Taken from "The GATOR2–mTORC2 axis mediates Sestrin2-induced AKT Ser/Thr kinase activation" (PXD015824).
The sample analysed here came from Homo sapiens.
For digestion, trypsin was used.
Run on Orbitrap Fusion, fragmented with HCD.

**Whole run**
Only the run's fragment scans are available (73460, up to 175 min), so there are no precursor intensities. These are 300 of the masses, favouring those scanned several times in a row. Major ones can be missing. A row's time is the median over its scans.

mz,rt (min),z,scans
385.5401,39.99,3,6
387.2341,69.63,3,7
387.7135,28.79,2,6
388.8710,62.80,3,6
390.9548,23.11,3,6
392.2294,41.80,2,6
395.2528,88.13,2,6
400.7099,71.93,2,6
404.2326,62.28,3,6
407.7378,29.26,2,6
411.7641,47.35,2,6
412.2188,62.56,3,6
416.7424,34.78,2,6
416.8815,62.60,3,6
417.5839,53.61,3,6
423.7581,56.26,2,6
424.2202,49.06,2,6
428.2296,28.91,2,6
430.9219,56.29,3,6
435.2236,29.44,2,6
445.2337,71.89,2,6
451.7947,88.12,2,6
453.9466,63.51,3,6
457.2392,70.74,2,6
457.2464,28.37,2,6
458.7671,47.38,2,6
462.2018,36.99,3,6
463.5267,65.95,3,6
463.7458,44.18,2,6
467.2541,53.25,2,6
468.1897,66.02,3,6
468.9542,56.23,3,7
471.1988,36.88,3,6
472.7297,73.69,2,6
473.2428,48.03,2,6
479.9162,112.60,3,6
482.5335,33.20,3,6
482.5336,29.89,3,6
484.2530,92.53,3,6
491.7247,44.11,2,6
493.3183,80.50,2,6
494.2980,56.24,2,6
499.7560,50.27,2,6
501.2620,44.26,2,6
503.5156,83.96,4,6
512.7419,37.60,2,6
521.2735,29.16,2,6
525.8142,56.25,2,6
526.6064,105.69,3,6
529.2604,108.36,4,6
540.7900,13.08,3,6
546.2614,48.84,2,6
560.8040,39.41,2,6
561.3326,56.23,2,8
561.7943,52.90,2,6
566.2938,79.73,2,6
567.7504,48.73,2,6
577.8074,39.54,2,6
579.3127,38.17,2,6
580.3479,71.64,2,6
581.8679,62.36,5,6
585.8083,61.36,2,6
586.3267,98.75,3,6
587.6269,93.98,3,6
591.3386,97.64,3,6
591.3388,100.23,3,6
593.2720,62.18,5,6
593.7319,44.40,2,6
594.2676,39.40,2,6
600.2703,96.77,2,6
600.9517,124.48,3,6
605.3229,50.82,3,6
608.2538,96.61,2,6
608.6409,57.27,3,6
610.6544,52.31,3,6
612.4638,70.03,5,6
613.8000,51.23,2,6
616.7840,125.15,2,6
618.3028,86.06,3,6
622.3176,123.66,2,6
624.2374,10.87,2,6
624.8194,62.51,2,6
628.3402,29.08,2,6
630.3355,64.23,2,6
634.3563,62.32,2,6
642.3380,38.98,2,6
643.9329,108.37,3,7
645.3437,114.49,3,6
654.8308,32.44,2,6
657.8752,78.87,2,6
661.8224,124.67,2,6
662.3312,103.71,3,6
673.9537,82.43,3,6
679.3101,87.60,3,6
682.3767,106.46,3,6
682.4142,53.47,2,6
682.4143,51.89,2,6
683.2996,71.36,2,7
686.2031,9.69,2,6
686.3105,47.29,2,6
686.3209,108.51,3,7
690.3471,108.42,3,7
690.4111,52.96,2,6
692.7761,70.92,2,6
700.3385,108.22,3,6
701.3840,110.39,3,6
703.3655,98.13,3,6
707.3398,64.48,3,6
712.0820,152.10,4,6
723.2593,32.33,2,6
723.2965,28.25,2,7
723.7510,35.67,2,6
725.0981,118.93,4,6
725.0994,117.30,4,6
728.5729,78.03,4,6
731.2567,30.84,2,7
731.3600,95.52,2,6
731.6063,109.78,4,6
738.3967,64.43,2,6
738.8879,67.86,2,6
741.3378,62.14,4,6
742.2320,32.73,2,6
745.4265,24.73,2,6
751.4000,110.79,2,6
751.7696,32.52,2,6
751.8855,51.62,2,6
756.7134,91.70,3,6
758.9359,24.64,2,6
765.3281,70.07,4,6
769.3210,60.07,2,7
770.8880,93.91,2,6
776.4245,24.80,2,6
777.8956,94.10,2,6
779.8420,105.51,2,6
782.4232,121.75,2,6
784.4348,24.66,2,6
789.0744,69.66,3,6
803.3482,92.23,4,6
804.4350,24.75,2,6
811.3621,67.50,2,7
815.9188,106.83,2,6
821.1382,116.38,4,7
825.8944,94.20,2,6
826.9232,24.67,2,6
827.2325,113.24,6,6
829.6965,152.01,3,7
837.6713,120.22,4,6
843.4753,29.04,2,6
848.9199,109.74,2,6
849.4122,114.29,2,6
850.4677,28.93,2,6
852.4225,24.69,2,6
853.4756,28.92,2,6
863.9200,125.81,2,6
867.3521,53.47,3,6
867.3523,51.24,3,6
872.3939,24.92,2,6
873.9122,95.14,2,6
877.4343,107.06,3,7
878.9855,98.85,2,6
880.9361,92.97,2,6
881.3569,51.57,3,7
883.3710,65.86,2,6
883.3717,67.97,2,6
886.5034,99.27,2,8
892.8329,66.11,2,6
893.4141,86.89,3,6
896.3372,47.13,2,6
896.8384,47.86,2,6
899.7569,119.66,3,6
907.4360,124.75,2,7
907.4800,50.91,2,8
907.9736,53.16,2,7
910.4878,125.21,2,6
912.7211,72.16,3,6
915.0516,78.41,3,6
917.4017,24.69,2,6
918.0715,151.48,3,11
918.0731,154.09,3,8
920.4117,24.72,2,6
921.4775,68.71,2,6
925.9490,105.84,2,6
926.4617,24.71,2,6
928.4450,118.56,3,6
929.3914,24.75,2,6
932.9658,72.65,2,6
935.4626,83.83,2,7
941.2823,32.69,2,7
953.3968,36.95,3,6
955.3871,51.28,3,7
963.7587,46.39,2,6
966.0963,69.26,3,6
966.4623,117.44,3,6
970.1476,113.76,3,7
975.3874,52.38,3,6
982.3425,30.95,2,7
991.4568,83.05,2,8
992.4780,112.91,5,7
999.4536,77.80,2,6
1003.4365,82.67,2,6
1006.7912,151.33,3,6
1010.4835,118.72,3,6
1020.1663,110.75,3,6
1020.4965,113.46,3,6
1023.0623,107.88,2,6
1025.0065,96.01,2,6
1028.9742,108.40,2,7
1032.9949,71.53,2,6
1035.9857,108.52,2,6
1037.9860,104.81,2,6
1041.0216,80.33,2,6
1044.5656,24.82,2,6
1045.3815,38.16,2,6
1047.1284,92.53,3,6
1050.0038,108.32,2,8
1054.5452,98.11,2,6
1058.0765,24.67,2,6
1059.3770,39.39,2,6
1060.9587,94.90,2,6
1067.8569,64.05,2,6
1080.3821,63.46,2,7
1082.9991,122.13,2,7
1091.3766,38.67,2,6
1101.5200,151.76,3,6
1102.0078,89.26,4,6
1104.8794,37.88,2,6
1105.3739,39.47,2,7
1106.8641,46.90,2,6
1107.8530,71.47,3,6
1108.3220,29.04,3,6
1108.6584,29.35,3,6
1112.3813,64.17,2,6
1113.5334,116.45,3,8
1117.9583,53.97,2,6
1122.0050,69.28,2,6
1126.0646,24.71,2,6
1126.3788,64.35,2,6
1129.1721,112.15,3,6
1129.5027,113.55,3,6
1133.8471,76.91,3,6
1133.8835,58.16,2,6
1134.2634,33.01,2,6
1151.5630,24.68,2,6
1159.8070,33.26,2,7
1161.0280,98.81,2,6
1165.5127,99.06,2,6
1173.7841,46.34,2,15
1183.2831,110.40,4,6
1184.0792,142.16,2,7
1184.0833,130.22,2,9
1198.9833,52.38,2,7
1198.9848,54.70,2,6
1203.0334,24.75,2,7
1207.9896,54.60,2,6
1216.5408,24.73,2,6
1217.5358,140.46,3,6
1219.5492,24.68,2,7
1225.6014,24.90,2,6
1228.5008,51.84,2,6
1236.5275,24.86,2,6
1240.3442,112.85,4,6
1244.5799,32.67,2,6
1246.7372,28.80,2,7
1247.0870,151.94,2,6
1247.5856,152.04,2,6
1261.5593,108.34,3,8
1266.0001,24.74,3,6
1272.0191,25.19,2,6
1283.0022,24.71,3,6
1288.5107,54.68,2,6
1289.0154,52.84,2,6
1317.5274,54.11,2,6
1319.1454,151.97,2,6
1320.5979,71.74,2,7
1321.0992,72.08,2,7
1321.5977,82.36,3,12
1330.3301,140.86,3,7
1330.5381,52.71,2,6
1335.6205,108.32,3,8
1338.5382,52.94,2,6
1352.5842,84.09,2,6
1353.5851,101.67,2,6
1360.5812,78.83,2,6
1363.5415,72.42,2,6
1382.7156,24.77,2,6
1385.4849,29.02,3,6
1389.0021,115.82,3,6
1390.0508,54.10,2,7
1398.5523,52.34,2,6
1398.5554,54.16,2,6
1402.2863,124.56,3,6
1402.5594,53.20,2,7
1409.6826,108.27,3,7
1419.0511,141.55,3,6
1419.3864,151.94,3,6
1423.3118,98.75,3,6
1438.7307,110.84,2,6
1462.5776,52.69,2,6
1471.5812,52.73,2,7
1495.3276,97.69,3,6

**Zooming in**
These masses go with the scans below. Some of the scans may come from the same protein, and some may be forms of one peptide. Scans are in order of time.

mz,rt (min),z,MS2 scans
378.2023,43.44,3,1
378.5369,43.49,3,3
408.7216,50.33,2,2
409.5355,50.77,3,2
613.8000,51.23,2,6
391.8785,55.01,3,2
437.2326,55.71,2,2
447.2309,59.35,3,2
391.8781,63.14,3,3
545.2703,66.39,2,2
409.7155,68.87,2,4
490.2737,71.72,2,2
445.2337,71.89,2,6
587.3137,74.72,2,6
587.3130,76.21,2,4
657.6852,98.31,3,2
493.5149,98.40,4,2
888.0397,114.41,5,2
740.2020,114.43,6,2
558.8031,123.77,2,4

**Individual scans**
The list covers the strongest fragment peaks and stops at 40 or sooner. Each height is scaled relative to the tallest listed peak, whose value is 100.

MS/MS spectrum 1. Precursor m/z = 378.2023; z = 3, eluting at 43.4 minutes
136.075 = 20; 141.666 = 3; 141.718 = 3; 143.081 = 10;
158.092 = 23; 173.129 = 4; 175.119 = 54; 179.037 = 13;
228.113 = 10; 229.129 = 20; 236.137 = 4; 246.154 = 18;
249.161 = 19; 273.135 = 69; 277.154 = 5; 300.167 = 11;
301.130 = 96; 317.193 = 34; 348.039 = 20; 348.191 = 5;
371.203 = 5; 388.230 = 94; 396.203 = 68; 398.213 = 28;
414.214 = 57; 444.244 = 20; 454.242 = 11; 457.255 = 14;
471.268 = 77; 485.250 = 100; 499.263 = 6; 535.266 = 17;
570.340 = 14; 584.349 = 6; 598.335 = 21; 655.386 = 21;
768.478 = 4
Peak identities: [(175.119, "y1 +R"), (246.154, "y2 +A"), (317.193, "y3 +A"), (388.230, "y4 +A"), (535.266, "y5 +M[+15.9949]"), (301.130, "b2 +HY"), (414.214, "b3 +I"), (485.250, "b4 +A"), (598.335, "b5 +I"), (158.092, "y1-NH3"), (229.129, "y2-NH3"), (300.167, "y3-NH3"), (371.203, "y4-NH3"), (471.268, "y5-CH4SO"), (584.349, "y6-CH4SO"), (655.386, "y7-CH4SO"), (396.203, "b3-H2O"), (273.135, "a2"), (457.255, "a4"), (570.340, "a5"), (143.081, "internal AA"), (249.161, "internal YI-CO"), (277.154, "internal YI"), (348.191, "internal YIA"), (136.075, "imm. Y")]
Top hit: HYIAIM[+15.9949]AAAR, very high
Source protein: Sestrin-2 (SESN2, P58004) (or a close relative)

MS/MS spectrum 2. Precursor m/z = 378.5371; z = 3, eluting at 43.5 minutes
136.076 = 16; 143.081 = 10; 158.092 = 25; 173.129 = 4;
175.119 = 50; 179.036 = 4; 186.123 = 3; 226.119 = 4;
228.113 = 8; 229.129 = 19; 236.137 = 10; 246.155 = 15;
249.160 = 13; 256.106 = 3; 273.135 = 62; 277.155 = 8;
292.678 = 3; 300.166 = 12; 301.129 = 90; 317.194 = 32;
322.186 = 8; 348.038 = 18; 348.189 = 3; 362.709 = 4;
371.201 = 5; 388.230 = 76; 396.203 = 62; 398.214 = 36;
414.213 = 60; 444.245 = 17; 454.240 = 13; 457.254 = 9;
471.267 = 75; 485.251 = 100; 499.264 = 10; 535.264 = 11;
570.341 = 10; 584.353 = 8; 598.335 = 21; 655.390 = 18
Peak identities: [(175.119, "y1 +R"), (246.155, "y2 +A"), (317.194, "y3 +A"), (388.230, "y4 +A"), (535.264, "y5 +M[+15.9949]"), (301.129, "b2 +HY"), (414.213, "b3 +I"), (485.251, "b4 +A"), (598.335, "b5 +I"), (158.092, "y1-NH3"), (229.129, "y2-NH3"), (300.166, "y3-NH3"), (371.201, "y4-NH3"), (471.267, "y5-CH4SO"), (584.353, "y6-CH4SO"), (655.390, "y7-CH4SO"), (396.203, "b3-H2O"), (273.135, "a2"), (457.254, "a4"), (570.341, "a5"), (143.081, "internal AA"), (249.160, "internal YI-CO"), (277.155, "internal YI"), (348.189, "internal YIA"), (136.076, "imm. Y")]
Top hit: HYIAIM[+15.9949]AAAR picked at isotope +1, very high
Source protein: Sestrin-2 (SESN2, P58004) (or a close relative)

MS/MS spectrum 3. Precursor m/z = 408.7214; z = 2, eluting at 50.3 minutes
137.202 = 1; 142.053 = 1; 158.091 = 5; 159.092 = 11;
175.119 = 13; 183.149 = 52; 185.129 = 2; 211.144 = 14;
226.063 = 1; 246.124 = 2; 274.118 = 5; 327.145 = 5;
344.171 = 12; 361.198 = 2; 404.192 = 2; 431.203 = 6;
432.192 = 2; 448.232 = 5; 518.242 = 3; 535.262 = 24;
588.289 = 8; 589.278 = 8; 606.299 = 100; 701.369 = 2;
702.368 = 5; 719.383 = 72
Peak identities: [(175.119, "y1 +R"), (361.198, "y2 +W"), (448.232, "y3 +S"), (535.262, "y4 +S"), (606.299, "y5 +A"), (719.383, "y6 +L"), (211.144, "b2 +PL"), (158.091, "y1-NH3"), (344.171, "y2-NH3"), (431.203, "y3-NH3"), (588.289, "y5-H2O"), (589.278, "y5-NH3"), (701.369, "y6-H2O"), (183.149, "a2"), (185.129, "internal LA"), (246.124, "internal SW-CO"), (274.118, "internal SW"), (159.092, "imm. W")]
Top hit: PLASSWR, very high
Source protein: Sestrin-2 (SESN2, P58004) (or a close relative)

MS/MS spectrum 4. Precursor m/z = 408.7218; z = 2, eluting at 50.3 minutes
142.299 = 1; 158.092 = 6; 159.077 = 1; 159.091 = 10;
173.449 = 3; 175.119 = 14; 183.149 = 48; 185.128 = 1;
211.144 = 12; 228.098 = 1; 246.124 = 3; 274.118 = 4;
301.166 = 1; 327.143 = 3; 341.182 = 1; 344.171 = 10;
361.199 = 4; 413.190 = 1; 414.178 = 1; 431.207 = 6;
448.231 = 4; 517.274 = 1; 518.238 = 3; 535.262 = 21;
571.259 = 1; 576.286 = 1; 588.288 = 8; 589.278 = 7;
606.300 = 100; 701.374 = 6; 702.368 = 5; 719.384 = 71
The same precursor as scan 3 and at about the same time. Shared peaks include that scan's b2, y1, y2, y3, y4, y5 and y6.
Peak identities: [(175.119, "y1 +R"), (361.199, "y2 +W"), (448.231, "y3 +S"), (535.262, "y4 +S"), (606.300, "y5 +A"), (719.384, "y6 +L"), (211.144, "b2 +PL"), (158.092, "y1-NH3"), (344.171, "y2-NH3"), (431.207, "y3-NH3"), (518.238, "y4-NH3"), (588.288, "y5-H2O"), (589.278, "y5-NH3"), (701.374, "y6-H2O"), (183.149, "a2"), (159.077, "internal AS"), (185.128, "internal LA"), (246.124, "internal SW-CO"), (274.118, "internal SW"), (159.091, "imm. W")]
Top hit: PLASSWR, very high
Source protein: Sestrin-2 (SESN2, P58004) (or a close relative)

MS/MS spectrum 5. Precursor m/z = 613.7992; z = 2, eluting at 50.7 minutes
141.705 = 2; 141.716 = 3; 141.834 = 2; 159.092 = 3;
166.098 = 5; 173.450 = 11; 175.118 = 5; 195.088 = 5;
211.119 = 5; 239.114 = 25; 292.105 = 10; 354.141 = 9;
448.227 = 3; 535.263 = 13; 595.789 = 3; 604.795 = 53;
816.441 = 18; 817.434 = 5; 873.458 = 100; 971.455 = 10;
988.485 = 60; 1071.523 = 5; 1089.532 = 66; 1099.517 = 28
Against scan 4, the neutral mass is about 410.15 Da heavier. Shared peaks include that scan's y1, y3 and y4.
Peak identities: [(175.118, "y1 +R"), (448.227, "y3 +SW"), (535.263, "y4 +S"), (816.441, "y7 +PLA"), (873.458, "y8 +G"), (988.485, "y9 +D"), (1089.532, "y10 +T"), (239.114, "b2 +HT"), (354.141, "b3 +D"), (971.455, "y9-NH3"), (1071.523, "y10-H2O"), (211.119, "a2"), (604.795, "prec-H2O++"), (159.092, "imm. W")]
Top hit: HTDGPLASSWR, very high
Source protein: Sestrin-2 (SESN2, P58004)

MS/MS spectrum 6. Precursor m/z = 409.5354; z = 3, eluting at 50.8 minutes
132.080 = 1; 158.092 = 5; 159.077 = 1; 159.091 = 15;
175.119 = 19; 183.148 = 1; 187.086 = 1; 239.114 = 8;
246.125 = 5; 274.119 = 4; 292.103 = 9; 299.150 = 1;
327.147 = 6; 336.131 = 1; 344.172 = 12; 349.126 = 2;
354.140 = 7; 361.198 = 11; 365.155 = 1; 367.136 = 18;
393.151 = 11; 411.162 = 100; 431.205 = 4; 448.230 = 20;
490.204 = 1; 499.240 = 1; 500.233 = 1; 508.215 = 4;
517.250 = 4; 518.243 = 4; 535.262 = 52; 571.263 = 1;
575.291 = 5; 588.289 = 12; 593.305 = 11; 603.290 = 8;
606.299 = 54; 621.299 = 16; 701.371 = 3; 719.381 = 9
The same neutral mass as scan 5, at another charge and at about the same time. Shared peaks include that scan's b2, b3, y1, y3 and y4.
Peak identities: [(175.119, "y1 +R"), (361.198, "y2 +W"), (448.230, "y3 +S"), (535.262, "y4 +S"), (606.299, "y5 +A"), (719.381, "y6 +L"), (239.114, "b2 +HT"), (354.140, "b3 +D"), (411.162, "b4 +G"), (508.215, "b5 +P"), (621.299, "b6 +L"), (158.092, "y1-NH3"), (344.172, "y2-NH3"), (431.205, "y3-NH3"), (517.250, "y4-H2O"), (588.289, "y5-H2O"), (701.371, "y6-H2O"), (336.131, "b3-H2O"), (393.151, "b4-H2O"), (490.204, "b5-H2O"), (603.290, "b6-H2O"), (593.305, "a6"), (159.077, "internal AS"), (246.125, "internal SW-CO"), (274.119, "internal SW"), (159.091, "imm. W")]
Top hit: HTDGPLASSWR, very high
Source protein: Sestrin-2 (SESN2, P58004)

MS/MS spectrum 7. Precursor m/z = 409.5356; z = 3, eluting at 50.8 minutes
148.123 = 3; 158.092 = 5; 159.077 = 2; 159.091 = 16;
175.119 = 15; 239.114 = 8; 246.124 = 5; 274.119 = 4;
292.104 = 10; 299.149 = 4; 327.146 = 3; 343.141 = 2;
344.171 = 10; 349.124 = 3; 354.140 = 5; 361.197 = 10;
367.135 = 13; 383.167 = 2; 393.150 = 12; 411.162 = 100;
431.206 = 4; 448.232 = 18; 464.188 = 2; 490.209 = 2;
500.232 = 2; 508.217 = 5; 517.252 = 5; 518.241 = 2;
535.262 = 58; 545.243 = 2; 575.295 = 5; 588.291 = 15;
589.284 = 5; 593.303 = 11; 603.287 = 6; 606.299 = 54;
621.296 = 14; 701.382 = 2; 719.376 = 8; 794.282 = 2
The same precursor as scan 6 and at about the same time. Shared peaks include that scan's b5, b6, y1, y2, y3, y4, y5 and y6.
Peak identities: [(175.119, "y1 +R"), (361.197, "y2 +W"), (448.232, "y3 +S"), (535.262, "y4 +S"), (606.299, "y5 +A"), (719.376, "y6 +L"), (239.114, "b2 +HT"), (354.140, "b3 +D"), (411.162, "b4 +G"), (508.217, "b5 +P"), (621.296, "b6 +L"), (158.092, "y1-NH3"), (344.171, "y2-NH3"), (431.206, "y3-NH3"), (517.252, "y4-H2O"), (518.241, "y4-NH3"), (588.291, "y5-H2O"), (393.150, "b4-H2O"), (490.209, "b5-H2O"), (603.287, "b6-H2O"), (383.167, "a4"), (593.303, "a6"), (159.077, "internal AS"), (246.124, "internal SW-CO"), (274.119, "internal SW"), (159.091, "imm. W")]
Top hit: HTDGPLASSWR, very high
Source protein: Sestrin-2 (SESN2, P58004)

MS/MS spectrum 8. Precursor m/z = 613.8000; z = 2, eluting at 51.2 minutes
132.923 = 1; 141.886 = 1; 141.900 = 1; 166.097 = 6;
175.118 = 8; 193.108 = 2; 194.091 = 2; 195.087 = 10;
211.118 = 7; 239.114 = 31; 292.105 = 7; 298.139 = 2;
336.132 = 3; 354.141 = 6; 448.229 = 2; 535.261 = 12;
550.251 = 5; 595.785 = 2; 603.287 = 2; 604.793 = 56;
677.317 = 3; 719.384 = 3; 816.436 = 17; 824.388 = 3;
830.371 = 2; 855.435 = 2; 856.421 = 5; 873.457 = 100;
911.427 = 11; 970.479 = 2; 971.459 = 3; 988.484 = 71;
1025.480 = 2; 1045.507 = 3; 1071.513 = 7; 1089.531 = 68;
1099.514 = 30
Same neutral mass as scan 7, in a different charge state and at about the same time. Recurring here: scan 7's b2, b3, y1, y3, y4 and y6.
Peak identities: [(175.118, "y1 +R"), (448.229, "y3 +SW"), (535.261, "y4 +S"), (719.384, "y6 +LA"), (816.436, "y7 +P"), (873.457, "y8 +G"), (988.484, "y9 +D"), (1089.531, "y10 +T"), (239.114, "b2 +HT"), (354.141, "b3 +D"), (970.479, "y9-H2O"), (971.459, "y9-NH3"), (1071.513, "y10-H2O"), (336.132, "b3-H2O"), (603.287, "b6-H2O"), (211.118, "a2"), (604.793, "prec-H2O++")]
Top hit: HTDGPLASSWR, very high
Source protein: Sestrin-2 (SESN2, P58004)

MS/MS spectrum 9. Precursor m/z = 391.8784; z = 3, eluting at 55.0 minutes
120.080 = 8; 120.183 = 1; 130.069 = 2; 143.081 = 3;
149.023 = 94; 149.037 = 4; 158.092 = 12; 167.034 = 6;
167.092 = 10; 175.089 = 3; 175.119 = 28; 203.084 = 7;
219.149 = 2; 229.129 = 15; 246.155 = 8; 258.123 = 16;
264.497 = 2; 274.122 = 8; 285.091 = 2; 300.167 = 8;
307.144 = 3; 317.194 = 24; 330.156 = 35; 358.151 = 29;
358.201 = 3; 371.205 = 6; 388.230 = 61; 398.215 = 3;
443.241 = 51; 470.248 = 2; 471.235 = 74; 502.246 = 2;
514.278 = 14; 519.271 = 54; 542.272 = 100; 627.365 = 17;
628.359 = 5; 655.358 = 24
Peak identities: [(175.119, "y1 +R"), (246.155, "y2 +A"), (317.194, "y3 +A"), (388.230, "y4 +A"), (519.271, "y5 +M"), (358.151, "b2 +H[+57.0215]Y"), (471.235, "b3 +I"), (542.272, "b4 +A"), (655.358, "b5 +I"), (158.092, "y1-NH3"), (229.129, "y2-NH3"), (300.167, "y3-NH3"), (371.205, "y4-NH3"), (502.246, "y5-NH3"), (167.092, "a1"), (330.156, "a2"), (443.241, "a3"), (514.278, "a4"), (627.365, "a5"), (143.081, "internal AA"), (175.089, "internal MA-CO"), (203.084, "internal MA"), (274.122, "internal MAA")]
Top hit: H[+57.0215]YIAIMAAAR, very low; or [+57.0215]-HYIAIMAAAR, very low
The doubt is over which residue is modified.
Source protein: Sestrin-2 (SESN2, P58004) (or a close relative), if the peptide is right

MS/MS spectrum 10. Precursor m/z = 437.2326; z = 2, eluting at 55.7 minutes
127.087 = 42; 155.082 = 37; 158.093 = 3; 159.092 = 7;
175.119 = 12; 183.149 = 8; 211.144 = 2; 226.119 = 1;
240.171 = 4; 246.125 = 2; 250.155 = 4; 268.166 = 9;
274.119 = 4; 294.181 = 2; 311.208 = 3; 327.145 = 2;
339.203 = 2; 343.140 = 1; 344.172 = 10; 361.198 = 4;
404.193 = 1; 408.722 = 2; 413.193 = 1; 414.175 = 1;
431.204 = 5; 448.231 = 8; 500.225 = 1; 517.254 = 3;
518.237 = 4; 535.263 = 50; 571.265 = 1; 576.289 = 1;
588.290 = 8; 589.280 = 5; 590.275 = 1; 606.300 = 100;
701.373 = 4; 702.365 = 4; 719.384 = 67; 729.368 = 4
Against scan 4, the neutral mass is about 57.02 Da heavier. The peaks in common include that scan's y1, y2, y3, y4, y5 and y6. Shifted by that mass: that scan's b2 to 268.166 (b3 here).
Peak identities: [(175.119, "y1 +R"), (361.198, "y2 +W"), (448.231, "y3 +S"), (535.263, "y4 +S"), (606.300, "y5 +A"), (719.384, "y6 +L"), (408.722, "y7++ +P"), (155.082, "b2 +GP"), (268.166, "b3 +L"), (339.203, "b4 +A"), (158.093, "y1-NH3"), (344.172, "y2-NH3"), (431.204, "y3-NH3"), (517.254, "y4-H2O"), (518.237, "y4-NH3"), (588.290, "y5-H2O"), (701.373, "y6-H2O"), (250.155, "b3-H2O"), (127.087, "a2"), (240.171, "a3"), (311.208, "a4"), (183.149, "internal PL-CO"), (211.144, "internal PL"), (246.125, "internal SW-CO"), (274.119, "internal SW"), (159.092, "imm. W")]
Top hit: GPLASSWR, very high
Source protein: Sestrin-2 (SESN2, P58004)

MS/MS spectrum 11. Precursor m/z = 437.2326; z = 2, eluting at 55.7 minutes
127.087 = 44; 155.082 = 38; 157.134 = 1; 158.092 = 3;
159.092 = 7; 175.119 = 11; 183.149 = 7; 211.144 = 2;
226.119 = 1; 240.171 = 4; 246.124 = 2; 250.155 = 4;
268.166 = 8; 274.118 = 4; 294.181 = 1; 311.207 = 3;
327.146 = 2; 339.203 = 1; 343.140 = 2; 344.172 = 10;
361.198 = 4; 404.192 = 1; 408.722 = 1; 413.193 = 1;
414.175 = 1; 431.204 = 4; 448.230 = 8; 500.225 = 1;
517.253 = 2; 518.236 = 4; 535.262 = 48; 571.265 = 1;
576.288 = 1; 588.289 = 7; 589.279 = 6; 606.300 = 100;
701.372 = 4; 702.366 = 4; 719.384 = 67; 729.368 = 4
Same precursor as scan 10 and at about the same time. Shared peaks include that scan's b4, y1, y2, y3, y4, y5, y6 and y7++.
Peak identities: [(175.119, "y1 +R"), (361.198, "y2 +W"), (448.230, "y3 +S"), (535.262, "y4 +S"), (606.300, "y5 +A"), (719.384, "y6 +L"), (408.722, "y7++ +P"), (155.082, "b2 +GP"), (268.166, "b3 +L"), (339.203, "b4 +A"), (158.092, "y1-NH3"), (344.172, "y2-NH3"), (431.204, "y3-NH3"), (517.253, "y4-H2O"), (518.236, "y4-NH3"), (588.289, "y5-H2O"), (589.279, "y5-NH3"), (701.372, "y6-H2O"), (250.155, "b3-H2O"), (127.087, "a2"), (240.171, "a3"), (311.207, "a4"), (183.149, "internal PL-CO"), (211.144, "internal PL"), (246.124, "internal SW-CO"), (274.118, "internal SW"), (159.092, "imm. W")]
Top hit: GPLASSWR, very high
Source protein: Sestrin-2 (SESN2, P58004)

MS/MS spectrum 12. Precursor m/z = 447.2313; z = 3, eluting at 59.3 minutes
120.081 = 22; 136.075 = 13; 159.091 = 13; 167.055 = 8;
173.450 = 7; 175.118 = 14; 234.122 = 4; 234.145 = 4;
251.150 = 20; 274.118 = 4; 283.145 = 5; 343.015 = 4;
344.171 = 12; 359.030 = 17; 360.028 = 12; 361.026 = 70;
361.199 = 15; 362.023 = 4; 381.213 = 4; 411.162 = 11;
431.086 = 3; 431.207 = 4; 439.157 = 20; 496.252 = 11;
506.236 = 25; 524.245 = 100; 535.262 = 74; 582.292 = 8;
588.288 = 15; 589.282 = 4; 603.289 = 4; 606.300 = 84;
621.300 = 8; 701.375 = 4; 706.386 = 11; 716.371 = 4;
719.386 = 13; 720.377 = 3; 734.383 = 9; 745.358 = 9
Compared with scan 8, this peptide measures about 113.09 Da heavier. Recurring here: that scan's y1, y4 and y6.
Peak identities: [(175.118, "y1 +R"), (361.199, "y2 +W"), (535.262, "y4 +SS"), (606.300, "y5 +A"), (719.386, "y6 +L"), (251.150, "b2 +LH"), (524.245, "b5 +TDG"), (621.300, "b6 +P"), (734.383, "b7 +L"), (344.171, "y2-NH3"), (431.207, "y3-NH3"), (588.288, "y5-H2O"), (701.375, "y6-H2O"), (506.236, "b5-H2O"), (603.289, "b6-H2O"), (716.371, "b7-H2O"), (496.252, "a5"), (706.386, "a7"), (274.118, "internal SW"), (411.162, "internal HTDG"), (159.091, "imm. W")]
Top hit: LHTDGPLASSWR, very high
Source protein: Sestrin-2 (SESN2, P58004)

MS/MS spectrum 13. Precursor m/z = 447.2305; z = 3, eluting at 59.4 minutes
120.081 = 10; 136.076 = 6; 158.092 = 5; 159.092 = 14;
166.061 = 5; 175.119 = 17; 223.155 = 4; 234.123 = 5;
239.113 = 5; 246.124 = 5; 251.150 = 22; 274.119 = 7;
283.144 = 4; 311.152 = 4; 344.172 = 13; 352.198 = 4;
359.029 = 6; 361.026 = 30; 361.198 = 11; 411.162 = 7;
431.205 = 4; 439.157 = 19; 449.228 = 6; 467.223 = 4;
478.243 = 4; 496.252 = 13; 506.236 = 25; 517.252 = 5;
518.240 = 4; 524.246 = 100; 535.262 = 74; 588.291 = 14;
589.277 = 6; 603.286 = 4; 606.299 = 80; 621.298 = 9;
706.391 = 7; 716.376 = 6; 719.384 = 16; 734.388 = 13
The same precursor as scan 12 and at about the same time. The peaks in common include that scan's b5, b6, b7, y1, y2, y4, y5 and y6.
Peak identities: [(175.119, "y1 +R"), (361.198, "y2 +W"), (535.262, "y4 +SS"), (606.299, "y5 +A"), (719.384, "y6 +L"), (251.150, "b2 +LH"), (352.198, "b3 +T"), (467.223, "b4 +D"), (524.246, "b5 +G"), (621.298, "b6 +P"), (311.152, "b6++"), (734.388, "b7 +L"), (158.092, "y1-NH3"), (344.172, "y2-NH3"), (431.205, "y3-NH3"), (517.252, "y4-H2O"), (518.240, "y4-NH3"), (588.291, "y5-H2O"), (589.277, "y5-NH3"), (506.236, "b5-H2O"), (603.286, "b6-H2O"), (716.376, "b7-H2O"), (223.155, "a2"), (496.252, "a5"), (706.391, "a7"), (239.113, "internal HT"), (246.124, "internal SW-CO"), (274.119, "internal SW"), (411.162, "internal HTDG"), (159.092, "imm. W")]
Top hit: LHTDGPLASSWR, very high
Source protein: Sestrin-2 (SESN2, P58004)

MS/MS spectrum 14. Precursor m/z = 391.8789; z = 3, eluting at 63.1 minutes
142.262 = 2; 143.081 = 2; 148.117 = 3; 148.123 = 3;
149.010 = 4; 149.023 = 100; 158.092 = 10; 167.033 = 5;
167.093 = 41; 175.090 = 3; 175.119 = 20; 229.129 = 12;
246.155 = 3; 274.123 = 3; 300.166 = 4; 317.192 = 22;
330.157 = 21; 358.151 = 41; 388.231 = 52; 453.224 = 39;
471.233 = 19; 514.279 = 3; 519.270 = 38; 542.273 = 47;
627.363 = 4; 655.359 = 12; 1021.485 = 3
Compared with scan 1, the neutral mass is about 41.03 Da heavier. The peaks in common include scan 1's y1, y2, y3 and y4.
Peak identities: [(175.119, "y1 +R"), (246.155, "y2 +A"), (317.192, "y3 +A"), (388.231, "y4 +A"), (519.270, "y5 +M"), (358.151, "b2 +H[+57.0215]Y"), (471.233, "b3 +I"), (542.273, "b4 +A"), (655.359, "b5 +I"), (158.092, "y1-NH3"), (229.129, "y2-NH3"), (300.166, "y3-NH3"), (453.224, "b3-H2O"), (167.093, "a1"), (330.157, "a2"), (514.279, "a4"), (627.363, "a5"), (143.081, "internal AA"), (274.123, "internal MAA")]
Top hit: H[+57.0215]YIAIMAAAR, low; or [+57.0215]-HYIAIMAAAR, very low
The doubt is over which residue is modified.
Source protein: Sestrin-2 (SESN2, P58004) (or a close relative), if the peptide is right

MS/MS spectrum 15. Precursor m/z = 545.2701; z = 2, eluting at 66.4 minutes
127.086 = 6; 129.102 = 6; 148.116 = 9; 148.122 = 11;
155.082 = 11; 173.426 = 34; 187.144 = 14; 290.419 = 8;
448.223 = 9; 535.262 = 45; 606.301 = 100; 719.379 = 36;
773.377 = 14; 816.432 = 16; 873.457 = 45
Relative to scan 5, this peptide measures about 137.06 Da lighter. Shared peaks include that scan's y3, y4, y7 and y8.
Peak identities: [(448.223, "y3 +SWR"), (535.262, "y4 +S"), (606.301, "y5 +A"), (719.379, "y6 +L"), (816.432, "y7 +P"), (873.457, "y8 +G"), (127.086, "internal GP-CO"), (155.082, "internal GP")]
Top hit: TDGPLASSWR, very high
Source protein: Sestrin-2 (SESN2, P58004)

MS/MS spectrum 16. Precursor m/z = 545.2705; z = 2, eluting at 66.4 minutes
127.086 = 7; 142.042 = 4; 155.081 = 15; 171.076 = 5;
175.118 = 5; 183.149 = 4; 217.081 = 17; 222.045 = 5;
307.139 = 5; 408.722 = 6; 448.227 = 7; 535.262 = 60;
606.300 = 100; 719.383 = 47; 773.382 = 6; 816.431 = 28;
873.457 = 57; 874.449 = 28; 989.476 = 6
The same precursor as scan 15 and at about the same time. Shared peaks include that scan's y3, y4, y5, y6, y7 and y8.
Peak identities: [(175.118, "y1 +R"), (448.227, "y3 +SW"), (535.262, "y4 +S"), (606.300, "y5 +A"), (719.383, "y6 +L"), (816.431, "y7 +P"), (408.722, "y7++"), (873.457, "y8 +G"), (217.081, "b2 +TD"), (127.086, "internal GP-CO"), (155.081, "internal GP")]
Top hit: TDGPLASSWR, very high
Source protein: Sestrin-2 (SESN2, P58004)

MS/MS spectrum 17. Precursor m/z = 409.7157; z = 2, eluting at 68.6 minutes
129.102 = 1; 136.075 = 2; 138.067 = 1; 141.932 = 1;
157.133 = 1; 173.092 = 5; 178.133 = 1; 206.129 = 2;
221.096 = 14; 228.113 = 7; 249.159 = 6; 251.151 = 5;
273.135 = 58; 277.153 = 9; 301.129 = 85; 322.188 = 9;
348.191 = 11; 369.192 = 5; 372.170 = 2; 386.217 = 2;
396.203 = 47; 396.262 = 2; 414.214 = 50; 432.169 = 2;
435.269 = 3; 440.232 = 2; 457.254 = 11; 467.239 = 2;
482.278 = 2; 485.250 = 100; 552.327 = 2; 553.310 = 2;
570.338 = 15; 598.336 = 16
Against scan 1, the neutral mass is about 314.17 Da lighter. The peaks in common include scan 1's b2, b3, b4 and b5. Moved by the same mass: that scan's y5 to 221.096 (y2 here).
Peak identities: [(221.096, "y2 +MA"), (301.129, "b2 +HY"), (414.214, "b3 +I"), (485.250, "b4 +A"), (598.336, "b5 +I"), (396.203, "b3-H2O"), (467.239, "b4-H2O"), (273.135, "a2"), (386.217, "a3"), (457.254, "a4"), (570.338, "a5"), (249.159, "internal YI-CO"), (277.153, "internal YI"), (348.191, "internal YIA"), (136.075, "imm. Y")]
Top hit: HYIAIMA, high
Source protein: Sestrin-2 (SESN2, P58004) (or a close relative)

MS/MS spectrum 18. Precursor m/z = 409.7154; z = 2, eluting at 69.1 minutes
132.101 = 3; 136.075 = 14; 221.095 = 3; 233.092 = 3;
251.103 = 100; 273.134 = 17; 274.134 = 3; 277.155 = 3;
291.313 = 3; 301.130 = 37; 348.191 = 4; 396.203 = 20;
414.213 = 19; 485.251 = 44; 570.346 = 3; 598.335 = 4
The same precursor as scan 17. Recurring here: scan 17's b2, b3, b4, b5 and y2.
Peak identities: [(221.095, "y2 +MA"), (301.130, "b2 +HY"), (414.213, "b3 +I"), (485.251, "b4 +A"), (598.335, "b5 +I"), (396.203, "b3-H2O"), (273.134, "a2"), (277.155, "internal YI"), (348.191, "internal YIA"), (136.075, "imm. Y")]
Top hit: HYIAIMA, high
Source protein: Sestrin-2 (SESN2, P58004) (or a close relative)

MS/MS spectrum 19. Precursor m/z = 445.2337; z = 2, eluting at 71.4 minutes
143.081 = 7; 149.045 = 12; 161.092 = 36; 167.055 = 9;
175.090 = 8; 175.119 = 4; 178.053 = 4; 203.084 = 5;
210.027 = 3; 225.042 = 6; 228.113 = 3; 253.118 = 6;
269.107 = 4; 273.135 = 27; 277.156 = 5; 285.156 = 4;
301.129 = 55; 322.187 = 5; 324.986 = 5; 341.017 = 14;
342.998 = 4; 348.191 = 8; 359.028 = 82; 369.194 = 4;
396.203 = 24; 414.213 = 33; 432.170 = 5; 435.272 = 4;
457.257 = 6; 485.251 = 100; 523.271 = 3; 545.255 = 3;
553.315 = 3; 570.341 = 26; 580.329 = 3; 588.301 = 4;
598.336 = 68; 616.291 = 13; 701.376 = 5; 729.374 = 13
Against scan 17, this peptide measures about 71.04 Da heavier. The peaks in common include that scan's b2, b3, b4 and b5.
Peak identities: [(161.092, "y2 +AA"), (301.129, "b2 +HY"), (414.213, "b3 +I"), (485.251, "b4 +A"), (598.336, "b5 +I"), (729.374, "b6 +M"), (143.081, "y2-H2O"), (396.203, "b3-H2O"), (580.329, "b5-H2O"), (273.135, "a2"), (457.257, "a4"), (570.341, "a5"), (701.376, "a6"), (175.090, "internal MA-CO"), (203.084, "internal MA"), (277.156, "internal YI"), (348.191, "internal YIA")]
Top hit: HYIAIMAA, very high
Source protein: Sestrin-2 (SESN2, P58004) (or a close relative)

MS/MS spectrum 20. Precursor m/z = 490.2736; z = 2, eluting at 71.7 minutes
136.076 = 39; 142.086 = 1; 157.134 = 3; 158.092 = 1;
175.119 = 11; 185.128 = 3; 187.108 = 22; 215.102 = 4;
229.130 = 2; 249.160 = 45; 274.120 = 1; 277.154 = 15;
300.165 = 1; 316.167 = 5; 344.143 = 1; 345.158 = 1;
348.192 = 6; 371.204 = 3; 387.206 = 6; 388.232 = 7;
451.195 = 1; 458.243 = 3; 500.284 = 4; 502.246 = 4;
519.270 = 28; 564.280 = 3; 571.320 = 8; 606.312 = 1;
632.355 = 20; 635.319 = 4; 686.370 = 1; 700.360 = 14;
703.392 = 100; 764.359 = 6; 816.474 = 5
Peak identities: [(175.119, "y1 +R"), (388.232, "y4 +AAA"), (519.270, "y5 +M"), (632.355, "y6 +I"), (703.392, "y7 +A"), (816.474, "y8 +I"), (277.154, "b2 +YI"), (348.192, "b3 +A"), (158.092, "y1-NH3"), (229.130, "y2-NH3"), (300.165, "y3-NH3"), (371.204, "y4-NH3"), (502.246, "y5-NH3"), (686.370, "y7-NH3"), (249.160, "a2"), (157.134, "internal IA-CO"), (185.128, "internal IA"), (274.120, "internal MAA"), (316.167, "internal AIM"), (345.158, "internal MAAA"), (387.206, "internal AIMA"), (136.076, "imm. Y")]
Top hit: YIAIMAAAR, very high
Source protein: Sestrin-2 (SESN2, P58004) (or a close relative)

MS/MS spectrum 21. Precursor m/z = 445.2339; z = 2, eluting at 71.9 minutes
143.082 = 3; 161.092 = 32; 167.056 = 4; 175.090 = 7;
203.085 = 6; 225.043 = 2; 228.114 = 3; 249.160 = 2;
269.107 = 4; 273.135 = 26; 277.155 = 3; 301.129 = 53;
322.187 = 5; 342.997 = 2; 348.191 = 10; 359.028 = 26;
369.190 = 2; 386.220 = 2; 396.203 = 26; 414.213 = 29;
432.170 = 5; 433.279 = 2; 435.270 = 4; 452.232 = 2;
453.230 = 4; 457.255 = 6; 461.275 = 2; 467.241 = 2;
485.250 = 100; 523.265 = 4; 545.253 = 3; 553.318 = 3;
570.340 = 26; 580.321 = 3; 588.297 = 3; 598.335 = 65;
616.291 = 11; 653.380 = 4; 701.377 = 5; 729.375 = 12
Same precursor as scan 19. Shared peaks include scan 19's b2, b3, b4, b5, b6 and y2.
Peak identities: [(161.092, "y2 +AA"), (301.129, "b2 +HY"), (414.213, "b3 +I"), (485.250, "b4 +A"), (598.335, "b5 +I"), (729.375, "b6 +M"), (143.082, "y2-H2O"), (396.203, "b3-H2O"), (467.241, "b4-H2O"), (580.321, "b5-H2O"), (273.135, "a2"), (386.220, "a3"), (457.255, "a4"), (570.340, "a5"), (701.377, "a6"), (175.090, "internal MA-CO"), (203.085, "internal MA"), (249.160, "internal YI-CO"), (277.155, "internal YI"), (348.191, "internal YIA"), (461.275, "internal YIAI")]
Top hit: HYIAIMAA, very high
Source protein: Sestrin-2 (SESN2, P58004) (or a close relative)

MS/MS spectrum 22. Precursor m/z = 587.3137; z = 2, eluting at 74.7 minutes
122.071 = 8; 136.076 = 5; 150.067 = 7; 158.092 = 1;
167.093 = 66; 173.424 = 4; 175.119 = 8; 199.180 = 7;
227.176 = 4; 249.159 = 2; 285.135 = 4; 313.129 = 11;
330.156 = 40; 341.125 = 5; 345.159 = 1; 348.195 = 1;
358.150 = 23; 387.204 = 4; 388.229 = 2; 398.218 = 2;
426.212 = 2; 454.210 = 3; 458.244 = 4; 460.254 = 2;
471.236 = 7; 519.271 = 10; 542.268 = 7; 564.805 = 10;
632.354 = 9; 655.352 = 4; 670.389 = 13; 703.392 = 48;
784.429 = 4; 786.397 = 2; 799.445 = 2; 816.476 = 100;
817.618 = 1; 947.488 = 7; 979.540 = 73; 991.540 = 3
Relative to scan 20, this peptide measures about 194.08 Da heavier. Shared peaks include that scan's y1, y4, y5, y6, y7 and y8. Moved by the same mass: that scan's b2 to 471.236 (b3 here), b3 to 542.268 (b4 here).
Peak identities: [(175.119, "y1 +R"), (388.229, "y4 +AAA"), (519.271, "y5 +M"), (632.354, "y6 +I"), (703.392, "y7 +A"), (816.476, "y8 +I"), (979.540, "y9 +Y"), (358.150, "b2 +H[+57.0215]Y"), (471.236, "b3 +I"), (542.268, "b4 +A"), (655.352, "b5 +I"), (786.397, "b6 +M"), (158.092, "y1-NH3"), (799.445, "y8-NH3"), (167.093, "a1"), (330.156, "a2"), (345.159, "internal MAAA"), (348.195, "internal YIA"), (387.204, "internal AIMA"), (136.076, "imm. Y")]
Top hit: H[+57.0215]YIAIMAAAR, moderate; or [+57.0215]-HYIAIMAAAR, very low
The doubt is over which residue is modified.
Source protein: Sestrin-2 (SESN2, P58004) (or a close relative)

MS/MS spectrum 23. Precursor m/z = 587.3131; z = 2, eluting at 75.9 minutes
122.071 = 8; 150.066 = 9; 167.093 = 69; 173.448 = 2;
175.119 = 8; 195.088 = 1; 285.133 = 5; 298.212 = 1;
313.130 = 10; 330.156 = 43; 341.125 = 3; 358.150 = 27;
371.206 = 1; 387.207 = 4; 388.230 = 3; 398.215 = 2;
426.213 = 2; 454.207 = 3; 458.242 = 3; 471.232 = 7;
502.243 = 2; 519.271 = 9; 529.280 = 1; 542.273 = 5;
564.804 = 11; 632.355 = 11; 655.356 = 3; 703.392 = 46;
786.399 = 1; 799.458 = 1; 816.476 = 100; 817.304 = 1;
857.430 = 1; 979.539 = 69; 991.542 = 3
Relative to scan 20, this peptide measures about 194.08 Da heavier. Shared peaks include that scan's y1, y4, y5, y6, y7 and y8. Shifted by that mass: scan 20's b2 to 471.232 (b3 here), b3 to 542.273 (b4 here).
Peak identities: [(175.119, "y1 +R"), (388.230, "y4 +AAA"), (519.271, "y5 +M"), (632.355, "y6 +I"), (703.392, "y7 +A"), (816.476, "y8 +I"), (979.539, "y9 +Y"), (358.150, "b2 +H[+57.0215]Y"), (471.232, "b3 +I"), (542.273, "b4 +A"), (655.356, "b5 +I"), (786.399, "b6 +M"), (857.430, "b7 +A"), (371.206, "y4-NH3"), (502.243, "y5-NH3"), (167.093, "a1"), (330.156, "a2"), (298.212, "internal IAI"), (387.207, "internal AIMA")]
Top hit: H[+57.0215]YIAIMAAAR, moderate; or [+57.0215]-HYIAIMAAAR, very low
The doubt is over which residue is modified.
Source protein: Sestrin-2 (SESN2, P58004) (or a close relative)

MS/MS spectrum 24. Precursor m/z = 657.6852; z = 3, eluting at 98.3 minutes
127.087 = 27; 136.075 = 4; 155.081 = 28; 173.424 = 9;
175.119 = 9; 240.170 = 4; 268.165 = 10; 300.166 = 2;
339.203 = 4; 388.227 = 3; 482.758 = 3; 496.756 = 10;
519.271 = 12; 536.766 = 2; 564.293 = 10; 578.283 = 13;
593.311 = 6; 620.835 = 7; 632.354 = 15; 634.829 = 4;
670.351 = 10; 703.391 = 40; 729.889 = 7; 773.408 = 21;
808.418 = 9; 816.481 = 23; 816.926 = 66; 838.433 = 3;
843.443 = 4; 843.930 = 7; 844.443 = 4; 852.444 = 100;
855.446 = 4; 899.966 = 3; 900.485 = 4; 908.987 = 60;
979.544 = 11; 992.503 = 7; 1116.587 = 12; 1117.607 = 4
Against scan 20, this peptide measures about 991.50 Da heavier. The peaks in common include that scan's y1, y4, y5, y6, y7 and y8.
Peak identities: [(175.119, "y1 +R"), (388.227, "y4 +AAA"), (519.271, "y5 +M"), (632.354, "y6 +I"), (703.391, "y7 +A"), (816.481, "y8 +I"), (979.544, "y9 +Y"), (1116.587, "y10 +H"), (729.889, "y12++ +WR"), (773.408, "y13++ +S"), (816.926, "y14++ +S"), (852.444, "y15++ +A"), (908.987, "y16++ +L"), (155.081, "b2 +GP"), (268.165, "b3 +L"), (339.203, "b4 +A"), (855.446, "b8"), (992.503, "b9 +H"), (496.756, "b9++"), (578.283, "b10++ +Y"), (634.829, "b11++ +I"), (670.351, "b12++ +A"), (300.166, "y3-NH3"), (808.418, "y14-NH3++"), (843.443, "y15-H2O++"), (843.930, "y15-NH3++"), (127.087, "a2"), (240.170, "a3"), (136.075, "imm. Y")]
Top hit: GPLASSWRHYIAIMAAAR, very high
Source protein: Sestrin-2 (SESN2, P58004)

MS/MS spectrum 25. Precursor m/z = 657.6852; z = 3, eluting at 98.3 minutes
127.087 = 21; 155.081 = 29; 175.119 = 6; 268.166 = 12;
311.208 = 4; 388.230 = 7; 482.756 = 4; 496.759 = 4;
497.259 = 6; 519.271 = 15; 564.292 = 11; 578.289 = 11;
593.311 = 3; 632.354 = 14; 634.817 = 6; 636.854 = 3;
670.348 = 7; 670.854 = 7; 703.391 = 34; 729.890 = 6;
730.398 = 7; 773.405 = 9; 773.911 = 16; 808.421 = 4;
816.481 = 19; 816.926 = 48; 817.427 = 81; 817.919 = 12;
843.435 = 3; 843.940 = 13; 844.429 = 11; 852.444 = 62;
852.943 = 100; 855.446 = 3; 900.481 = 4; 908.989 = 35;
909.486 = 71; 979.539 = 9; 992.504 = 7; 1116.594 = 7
The same precursor as scan 24 and at about the same time. Recurring here: scan 24's y8, y9, y10, y12++, y13++, y14++, y15++ and y16++.
Peak identities: [(175.119, "y1 +R"), (388.230, "y4 +AAA"), (519.271, "y5 +M"), (632.354, "y6 +I"), (703.391, "y7 +A"), (816.481, "y8 +I"), (979.539, "y9 +Y"), (1116.594, "y10 +H"), (636.854, "y11++ +R"), (729.890, "y12++ +W"), (773.405, "y13++ +S"), (816.926, "y14++ +S"), (852.444, "y15++ +A"), (908.989, "y16++ +L"), (155.081, "b2 +GP"), (268.166, "b3 +L"), (855.446, "b8"), (992.504, "b9 +H"), (496.759, "b9++"), (578.289, "b10++ +Y"), (670.348, "b12++ +IA"), (843.435, "y15-H2O++"), (900.481, "y16-NH3++"), (127.087, "a2"), (670.854, "b12++ isotope"), (730.398, "y12++ isotope"), (773.911, "y13++ isotope"), (817.427, "y14++ isotope"), (852.943, "y15++ isotope"), (909.486, "y16++ isotope")]
Top hit: GPLASSWRHYIAIMAAAR, very high
Source protein: Sestrin-2 (SESN2, P58004)

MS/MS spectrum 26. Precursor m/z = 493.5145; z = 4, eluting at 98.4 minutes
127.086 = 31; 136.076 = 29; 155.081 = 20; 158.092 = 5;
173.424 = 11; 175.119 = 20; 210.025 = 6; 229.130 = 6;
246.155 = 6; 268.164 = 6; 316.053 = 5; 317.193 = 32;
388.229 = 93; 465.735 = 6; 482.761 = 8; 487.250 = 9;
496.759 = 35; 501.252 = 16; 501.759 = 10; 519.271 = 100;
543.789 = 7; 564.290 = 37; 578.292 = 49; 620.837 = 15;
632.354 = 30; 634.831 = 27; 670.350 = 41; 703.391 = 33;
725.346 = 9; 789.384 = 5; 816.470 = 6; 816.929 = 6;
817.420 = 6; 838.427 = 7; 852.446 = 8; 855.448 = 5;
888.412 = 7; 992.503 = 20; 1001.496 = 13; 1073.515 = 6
Same neutral mass as scan 24, at another charge and at about the same time. Recurring here: that scan's y1, y4, y5, y6, y7, y8, y14++ and y15++.
Peak identities: [(175.119, "y1 +R"), (246.155, "y2 +A"), (317.193, "y3 +A"), (388.229, "y4 +A"), (519.271, "y5 +M"), (632.354, "y6 +I"), (703.391, "y7 +A"), (816.470, "y8 +I"), (816.929, "y14++"), (852.446, "y15++ +A"), (155.081, "b2 +GP"), (268.164, "b3 +L"), (855.448, "b8"), (992.503, "b9 +H"), (496.759, "b9++"), (578.292, "b10++ +Y"), (634.831, "b11++ +I"), (670.350, "b12++ +A"), (158.092, "y1-NH3"), (229.130, "y2-NH3"), (838.427, "b8-NH3"), (127.086, "a2"), (136.076, "imm. Y")]
Top hit: GPLASSWRHYIAIMAAAR, very high
Source protein: Sestrin-2 (SESN2, P58004)

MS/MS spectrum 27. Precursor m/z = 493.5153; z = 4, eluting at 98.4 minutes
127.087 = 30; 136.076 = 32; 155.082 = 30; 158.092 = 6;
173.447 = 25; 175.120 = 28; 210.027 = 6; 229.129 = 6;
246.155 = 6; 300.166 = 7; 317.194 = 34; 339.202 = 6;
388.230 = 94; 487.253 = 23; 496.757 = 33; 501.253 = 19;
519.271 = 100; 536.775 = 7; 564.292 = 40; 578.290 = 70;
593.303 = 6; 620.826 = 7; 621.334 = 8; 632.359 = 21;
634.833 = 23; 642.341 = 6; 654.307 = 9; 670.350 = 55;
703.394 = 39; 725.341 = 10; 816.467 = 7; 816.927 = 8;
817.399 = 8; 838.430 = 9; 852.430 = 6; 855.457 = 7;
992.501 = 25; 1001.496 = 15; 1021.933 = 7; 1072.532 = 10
Same neutral mass as scan 24, in a different charge state and at about the same time. Shared peaks include that scan's b12++, y1, y4, y5, y6, y7, y8 and y14++.
Peak identities: [(175.120, "y1 +R"), (246.155, "y2 +A"), (317.194, "y3 +A"), (388.230, "y4 +A"), (519.271, "y5 +M"), (632.359, "y6 +I"), (703.394, "y7 +A"), (816.467, "y8 +I"), (816.927, "y14++"), (155.082, "b2 +GP"), (339.202, "b4 +LA"), (855.457, "b8"), (992.501, "b9 +H"), (496.757, "b9++"), (578.290, "b10++ +Y"), (634.833, "b11++ +I"), (670.350, "b12++ +A"), (158.092, "y1-NH3"), (229.129, "y2-NH3"), (300.166, "y3-NH3"), (838.430, "b8-NH3"), (127.087, "a2"), (136.076, "imm. Y")]
Top hit: GPLASSWRHYIAIMAAAR, very high
Source protein: Sestrin-2 (SESN2, P58004)

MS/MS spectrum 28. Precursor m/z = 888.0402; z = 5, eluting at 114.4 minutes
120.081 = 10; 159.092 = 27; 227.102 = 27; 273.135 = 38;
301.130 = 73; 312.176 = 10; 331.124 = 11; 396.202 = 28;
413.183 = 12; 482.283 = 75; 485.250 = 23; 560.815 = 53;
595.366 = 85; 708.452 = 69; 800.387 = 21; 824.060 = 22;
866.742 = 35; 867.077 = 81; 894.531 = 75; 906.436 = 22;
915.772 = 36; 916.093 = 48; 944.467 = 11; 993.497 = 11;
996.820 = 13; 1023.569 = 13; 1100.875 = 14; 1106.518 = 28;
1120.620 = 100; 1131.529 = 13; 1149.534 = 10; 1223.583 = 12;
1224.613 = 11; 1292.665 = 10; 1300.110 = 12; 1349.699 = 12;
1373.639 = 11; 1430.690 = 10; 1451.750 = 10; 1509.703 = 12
Peak identities: [(312.176, "y2 +HR"), (482.283, "y4 +GL"), (595.366, "y5 +L"), (708.452, "y6 +L"), (894.531, "y7 +W"), (1023.569, "y8 +E"), (1120.620, "y9 +P"), (560.815, "y9++"), (1292.665, "y11 +GD"), (1349.699, "y12 +G"), (301.130, "b2 +HY"), (485.250, "b4 +IA"), (993.497, "b17++"), (866.742, "b23+++"), (915.772, "b24+++ +F"), (396.202, "b3-H2O"), (273.135, "a2"), (227.102, "internal PE"), (331.124, "internal TGGD"), (413.183, "internal PEW"), (120.081, "imm. F"), (159.092, "imm. W"), (867.077, "b23+++ isotope")]
Top hit: HYIAIMAAARHQC[+57.0215]SYLVGSHMAEFLQTGGDPEWLLGLHR, high
Source protein: Sestrin-2 (SESN2, P58004)

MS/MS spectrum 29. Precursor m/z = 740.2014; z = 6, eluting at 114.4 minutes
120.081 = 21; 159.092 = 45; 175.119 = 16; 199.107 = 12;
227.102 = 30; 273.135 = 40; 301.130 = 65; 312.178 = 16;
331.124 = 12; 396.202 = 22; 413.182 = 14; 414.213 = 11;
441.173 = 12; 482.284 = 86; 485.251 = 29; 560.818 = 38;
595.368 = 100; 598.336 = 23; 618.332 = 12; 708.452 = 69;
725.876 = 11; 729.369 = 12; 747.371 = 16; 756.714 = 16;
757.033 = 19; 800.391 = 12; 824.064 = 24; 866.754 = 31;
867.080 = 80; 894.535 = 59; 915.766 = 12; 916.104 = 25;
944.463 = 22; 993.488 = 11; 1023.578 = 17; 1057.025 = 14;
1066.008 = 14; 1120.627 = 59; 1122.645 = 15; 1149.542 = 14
The same neutral mass as scan 28, at another charge and at about the same time. Shared peaks include scan 28's y2, y4, y5, y6, y7, y8, y9 and y9++.
Peak identities: [(175.119, "y1 +R"), (312.178, "y2 +H"), (482.284, "y4 +GL"), (595.368, "y5 +L"), (708.452, "y6 +L"), (894.535, "y7 +W"), (1023.578, "y8 +E"), (1120.627, "y9 +P"), (560.818, "y9++"), (725.876, "y13++"), (301.130, "b2 +HY"), (414.213, "b3 +I"), (485.251, "b4 +A"), (598.336, "b5 +I"), (729.369, "b6 +M"), (618.332, "b11++"), (993.488, "b17++"), (915.766, "b24+++"), (396.202, "b3-H2O"), (273.135, "a2"), (199.107, "internal PE-CO"), (227.102, "internal PE"), (331.124, "internal TGGD"), (413.182, "internal PEW"), (120.081, "imm. F"), (159.092, "imm. W"), (916.104, "b24+++ isotope")]
Top hit: HYIAIMAAARHQC[+57.0215]SYLVGSHMAEFLQTGGDPEWLLGLHR, high
Source protein: Sestrin-2 (SESN2, P58004)

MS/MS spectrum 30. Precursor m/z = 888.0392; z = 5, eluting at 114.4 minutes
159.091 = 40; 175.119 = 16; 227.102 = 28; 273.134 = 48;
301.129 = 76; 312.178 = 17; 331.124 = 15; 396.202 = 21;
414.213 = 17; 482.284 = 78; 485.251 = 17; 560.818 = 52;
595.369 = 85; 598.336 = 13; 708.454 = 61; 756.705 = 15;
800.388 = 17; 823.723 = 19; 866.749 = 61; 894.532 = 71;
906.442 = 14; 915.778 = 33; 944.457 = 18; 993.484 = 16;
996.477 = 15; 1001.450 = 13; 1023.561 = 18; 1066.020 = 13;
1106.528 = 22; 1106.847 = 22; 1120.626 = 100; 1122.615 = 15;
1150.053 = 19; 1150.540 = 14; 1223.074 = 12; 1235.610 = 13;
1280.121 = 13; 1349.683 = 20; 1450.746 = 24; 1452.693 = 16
Same precursor as scan 28 and at about the same time. Shared peaks include scan 28's y4, y5, y6, y7, y8, y9, y9++ and y12.
Peak identities: [(175.119, "y1 +R"), (312.178, "y2 +H"), (482.284, "y4 +GL"), (595.369, "y5 +L"), (708.454, "y6 +L"), (894.532, "y7 +W"), (1023.561, "y8 +E"), (1120.626, "y9 +P"), (560.818, "y9++"), (1349.683, "y12 +GGD"), (1450.746, "y13 +T"), (301.129, "b2 +HY"), (414.213, "b3 +I"), (485.251, "b4 +A"), (598.336, "b5 +I"), (993.484, "b17++"), (823.723, "b22+++"), (866.749, "b23+++ +E"), (915.778, "b24+++ +F"), (396.202, "b3-H2O"), (273.134, "a2"), (227.102, "internal PE"), (331.124, "internal TGGD"), (159.091, "imm. W")]
Top hit: HYIAIMAAARHQC[+57.0215]SYLVGSHMAEFLQTGGDPEWLLGLHR, high
Source protein: Sestrin-2 (SESN2, P58004)

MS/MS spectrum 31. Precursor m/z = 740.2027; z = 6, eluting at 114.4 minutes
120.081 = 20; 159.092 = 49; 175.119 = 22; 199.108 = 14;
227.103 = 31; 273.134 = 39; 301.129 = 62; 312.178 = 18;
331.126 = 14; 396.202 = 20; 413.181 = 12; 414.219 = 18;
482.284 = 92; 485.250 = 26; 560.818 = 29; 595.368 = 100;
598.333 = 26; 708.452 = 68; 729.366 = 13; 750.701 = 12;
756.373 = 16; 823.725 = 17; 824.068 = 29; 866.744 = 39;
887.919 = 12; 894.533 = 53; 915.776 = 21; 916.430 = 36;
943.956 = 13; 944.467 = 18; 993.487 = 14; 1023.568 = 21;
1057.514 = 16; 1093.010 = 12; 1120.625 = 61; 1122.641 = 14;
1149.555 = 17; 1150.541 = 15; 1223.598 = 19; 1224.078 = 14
The same precursor as scan 29 and at about the same time. The peaks in common include that scan's y2, y4, y5, y6, y7, y8, y9 and y9++.
Peak identities: [(175.119, "y1 +R"), (312.178, "y2 +H"), (482.284, "y4 +GL"), (595.368, "y5 +L"), (708.452, "y6 +L"), (894.533, "y7 +W"), (1023.568, "y8 +E"), (1120.625, "y9 +P"), (560.818, "y9++"), (301.129, "b2 +HY"), (414.219, "b3 +I"), (485.250, "b4 +A"), (598.333, "b5 +I"), (729.366, "b6 +M"), (943.956, "b16++"), (993.487, "b17++ +V"), (756.373, "b20+++ +GSH"), (823.725, "b22+++ +MA"), (866.744, "b23+++ +E"), (915.776, "b24+++ +F"), (396.202, "b3-H2O"), (273.134, "a2"), (199.108, "internal PE-CO"), (227.103, "internal PE"), (331.126, "internal TGGD"), (413.181, "internal PEW"), (120.081, "imm. F"), (159.092, "imm. W")]
Top hit: HYIAIMAAARHQC[+57.0215]SYLVGSHMAEFLQTGGDPEWLLGLHR, very high
Source protein: Sestrin-2 (SESN2, P58004)

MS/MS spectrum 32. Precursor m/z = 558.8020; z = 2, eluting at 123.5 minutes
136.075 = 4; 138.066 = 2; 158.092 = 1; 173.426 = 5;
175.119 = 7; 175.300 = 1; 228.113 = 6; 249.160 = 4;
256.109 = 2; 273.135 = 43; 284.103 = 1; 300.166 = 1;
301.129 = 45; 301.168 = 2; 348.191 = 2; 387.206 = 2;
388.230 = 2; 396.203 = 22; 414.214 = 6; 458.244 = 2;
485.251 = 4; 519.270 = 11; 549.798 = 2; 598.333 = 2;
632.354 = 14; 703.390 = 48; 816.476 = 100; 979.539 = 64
Compared with scan 1, this peptide measures about 16.00 Da lighter. The peaks in common include that scan's b2, b3, b4, b5, y1 and y4. Shifted by that mass: that scan's y5 to 519.270.
Peak identities: [(175.119, "y1 +R"), (388.230, "y4 +AAA"), (519.270, "y5 +M"), (632.354, "y6 +I"), (703.390, "y7 +A"), (816.476, "y8 +I"), (979.539, "y9 +Y"), (301.129, "b2 +HY"), (414.214, "b3 +I"), (485.251, "b4 +A"), (598.333, "b5 +I"), (158.092, "y1-NH3"), (300.166, "y3-NH3"), (396.203, "b3-H2O"), (273.135, "a2"), (549.798, "prec-H2O++"), (348.191, "internal YIA"), (387.206, "internal AIMA"), (136.075, "imm. Y")]
Top hit: HYIAIMAAAR, very high
Source protein: Sestrin-2 (SESN2, P58004) (or a close relative)

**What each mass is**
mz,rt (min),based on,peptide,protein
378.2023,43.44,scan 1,HYIAIM[+15.9949]AAAR,SESN2 (or a close relative)
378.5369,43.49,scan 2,HYIAIM[+15.9949]AAAR picked at isotope +1,SESN2 (or a close relative)
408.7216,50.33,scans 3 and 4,PLASSWR,SESN2 (or a close relative)
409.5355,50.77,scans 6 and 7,HTDGPLASSWR,SESN2
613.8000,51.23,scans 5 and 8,HTDGPLASSWR,SESN2
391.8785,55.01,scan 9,H[+57.0215]YIAIMAAAR (only a guess),"SESN2 (or a close relative), if the peptide is right"
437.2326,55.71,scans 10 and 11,GPLASSWR,SESN2
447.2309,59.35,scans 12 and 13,LHTDGPLASSWR,SESN2
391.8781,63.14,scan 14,H[+57.0215]YIAIMAAAR (uncertain),"SESN2 (or a close relative), if the peptide is right"
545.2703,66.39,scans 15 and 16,TDGPLASSWR,SESN2
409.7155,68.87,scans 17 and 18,HYIAIMA,SESN2 (or a close relative)
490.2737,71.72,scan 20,YIAIMAAAR,SESN2 (or a close relative)
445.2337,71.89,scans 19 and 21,HYIAIMAA,SESN2 (or a close relative)
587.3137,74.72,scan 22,H[+57.0215]YIAIMAAAR (site uncertain),SESN2 (or a close relative)
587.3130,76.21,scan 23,H[+57.0215]YIAIMAAAR (site uncertain),SESN2 (or a close relative)
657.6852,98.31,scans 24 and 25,GPLASSWRHYIAIMAAAR,SESN2
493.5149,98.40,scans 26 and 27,GPLASSWRHYIAIMAAAR,SESN2
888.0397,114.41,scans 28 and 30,HYIAIMAAARHQC[+57.0215]SYLVGSHMAEFLQTGGDPEWLLGLHR,SESN2
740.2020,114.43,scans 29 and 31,HYIAIMAAARHQC[+57.0215]SYLVGSHMAEFLQTGGDPEWLLGLHR,SESN2
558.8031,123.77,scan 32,HYIAIMAAAR,SESN2 (or a close relative)

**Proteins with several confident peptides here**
- Scans 1, 2, 3, 4, 5, 6, 7, 8, 10, 11, 12, 13, 15, 16, 17, 18, 19, 20, 21, 22, 23, 24, 25, 26, 27, 28, 29, 30, 31 and 32: 11 peptides of Sestrin-2 (SESN2, P58004). These scans cover residues 101-151 of its 480 residues. 5 of the peptides could also come from a close relative. Scans 9 and 14 may belong here too.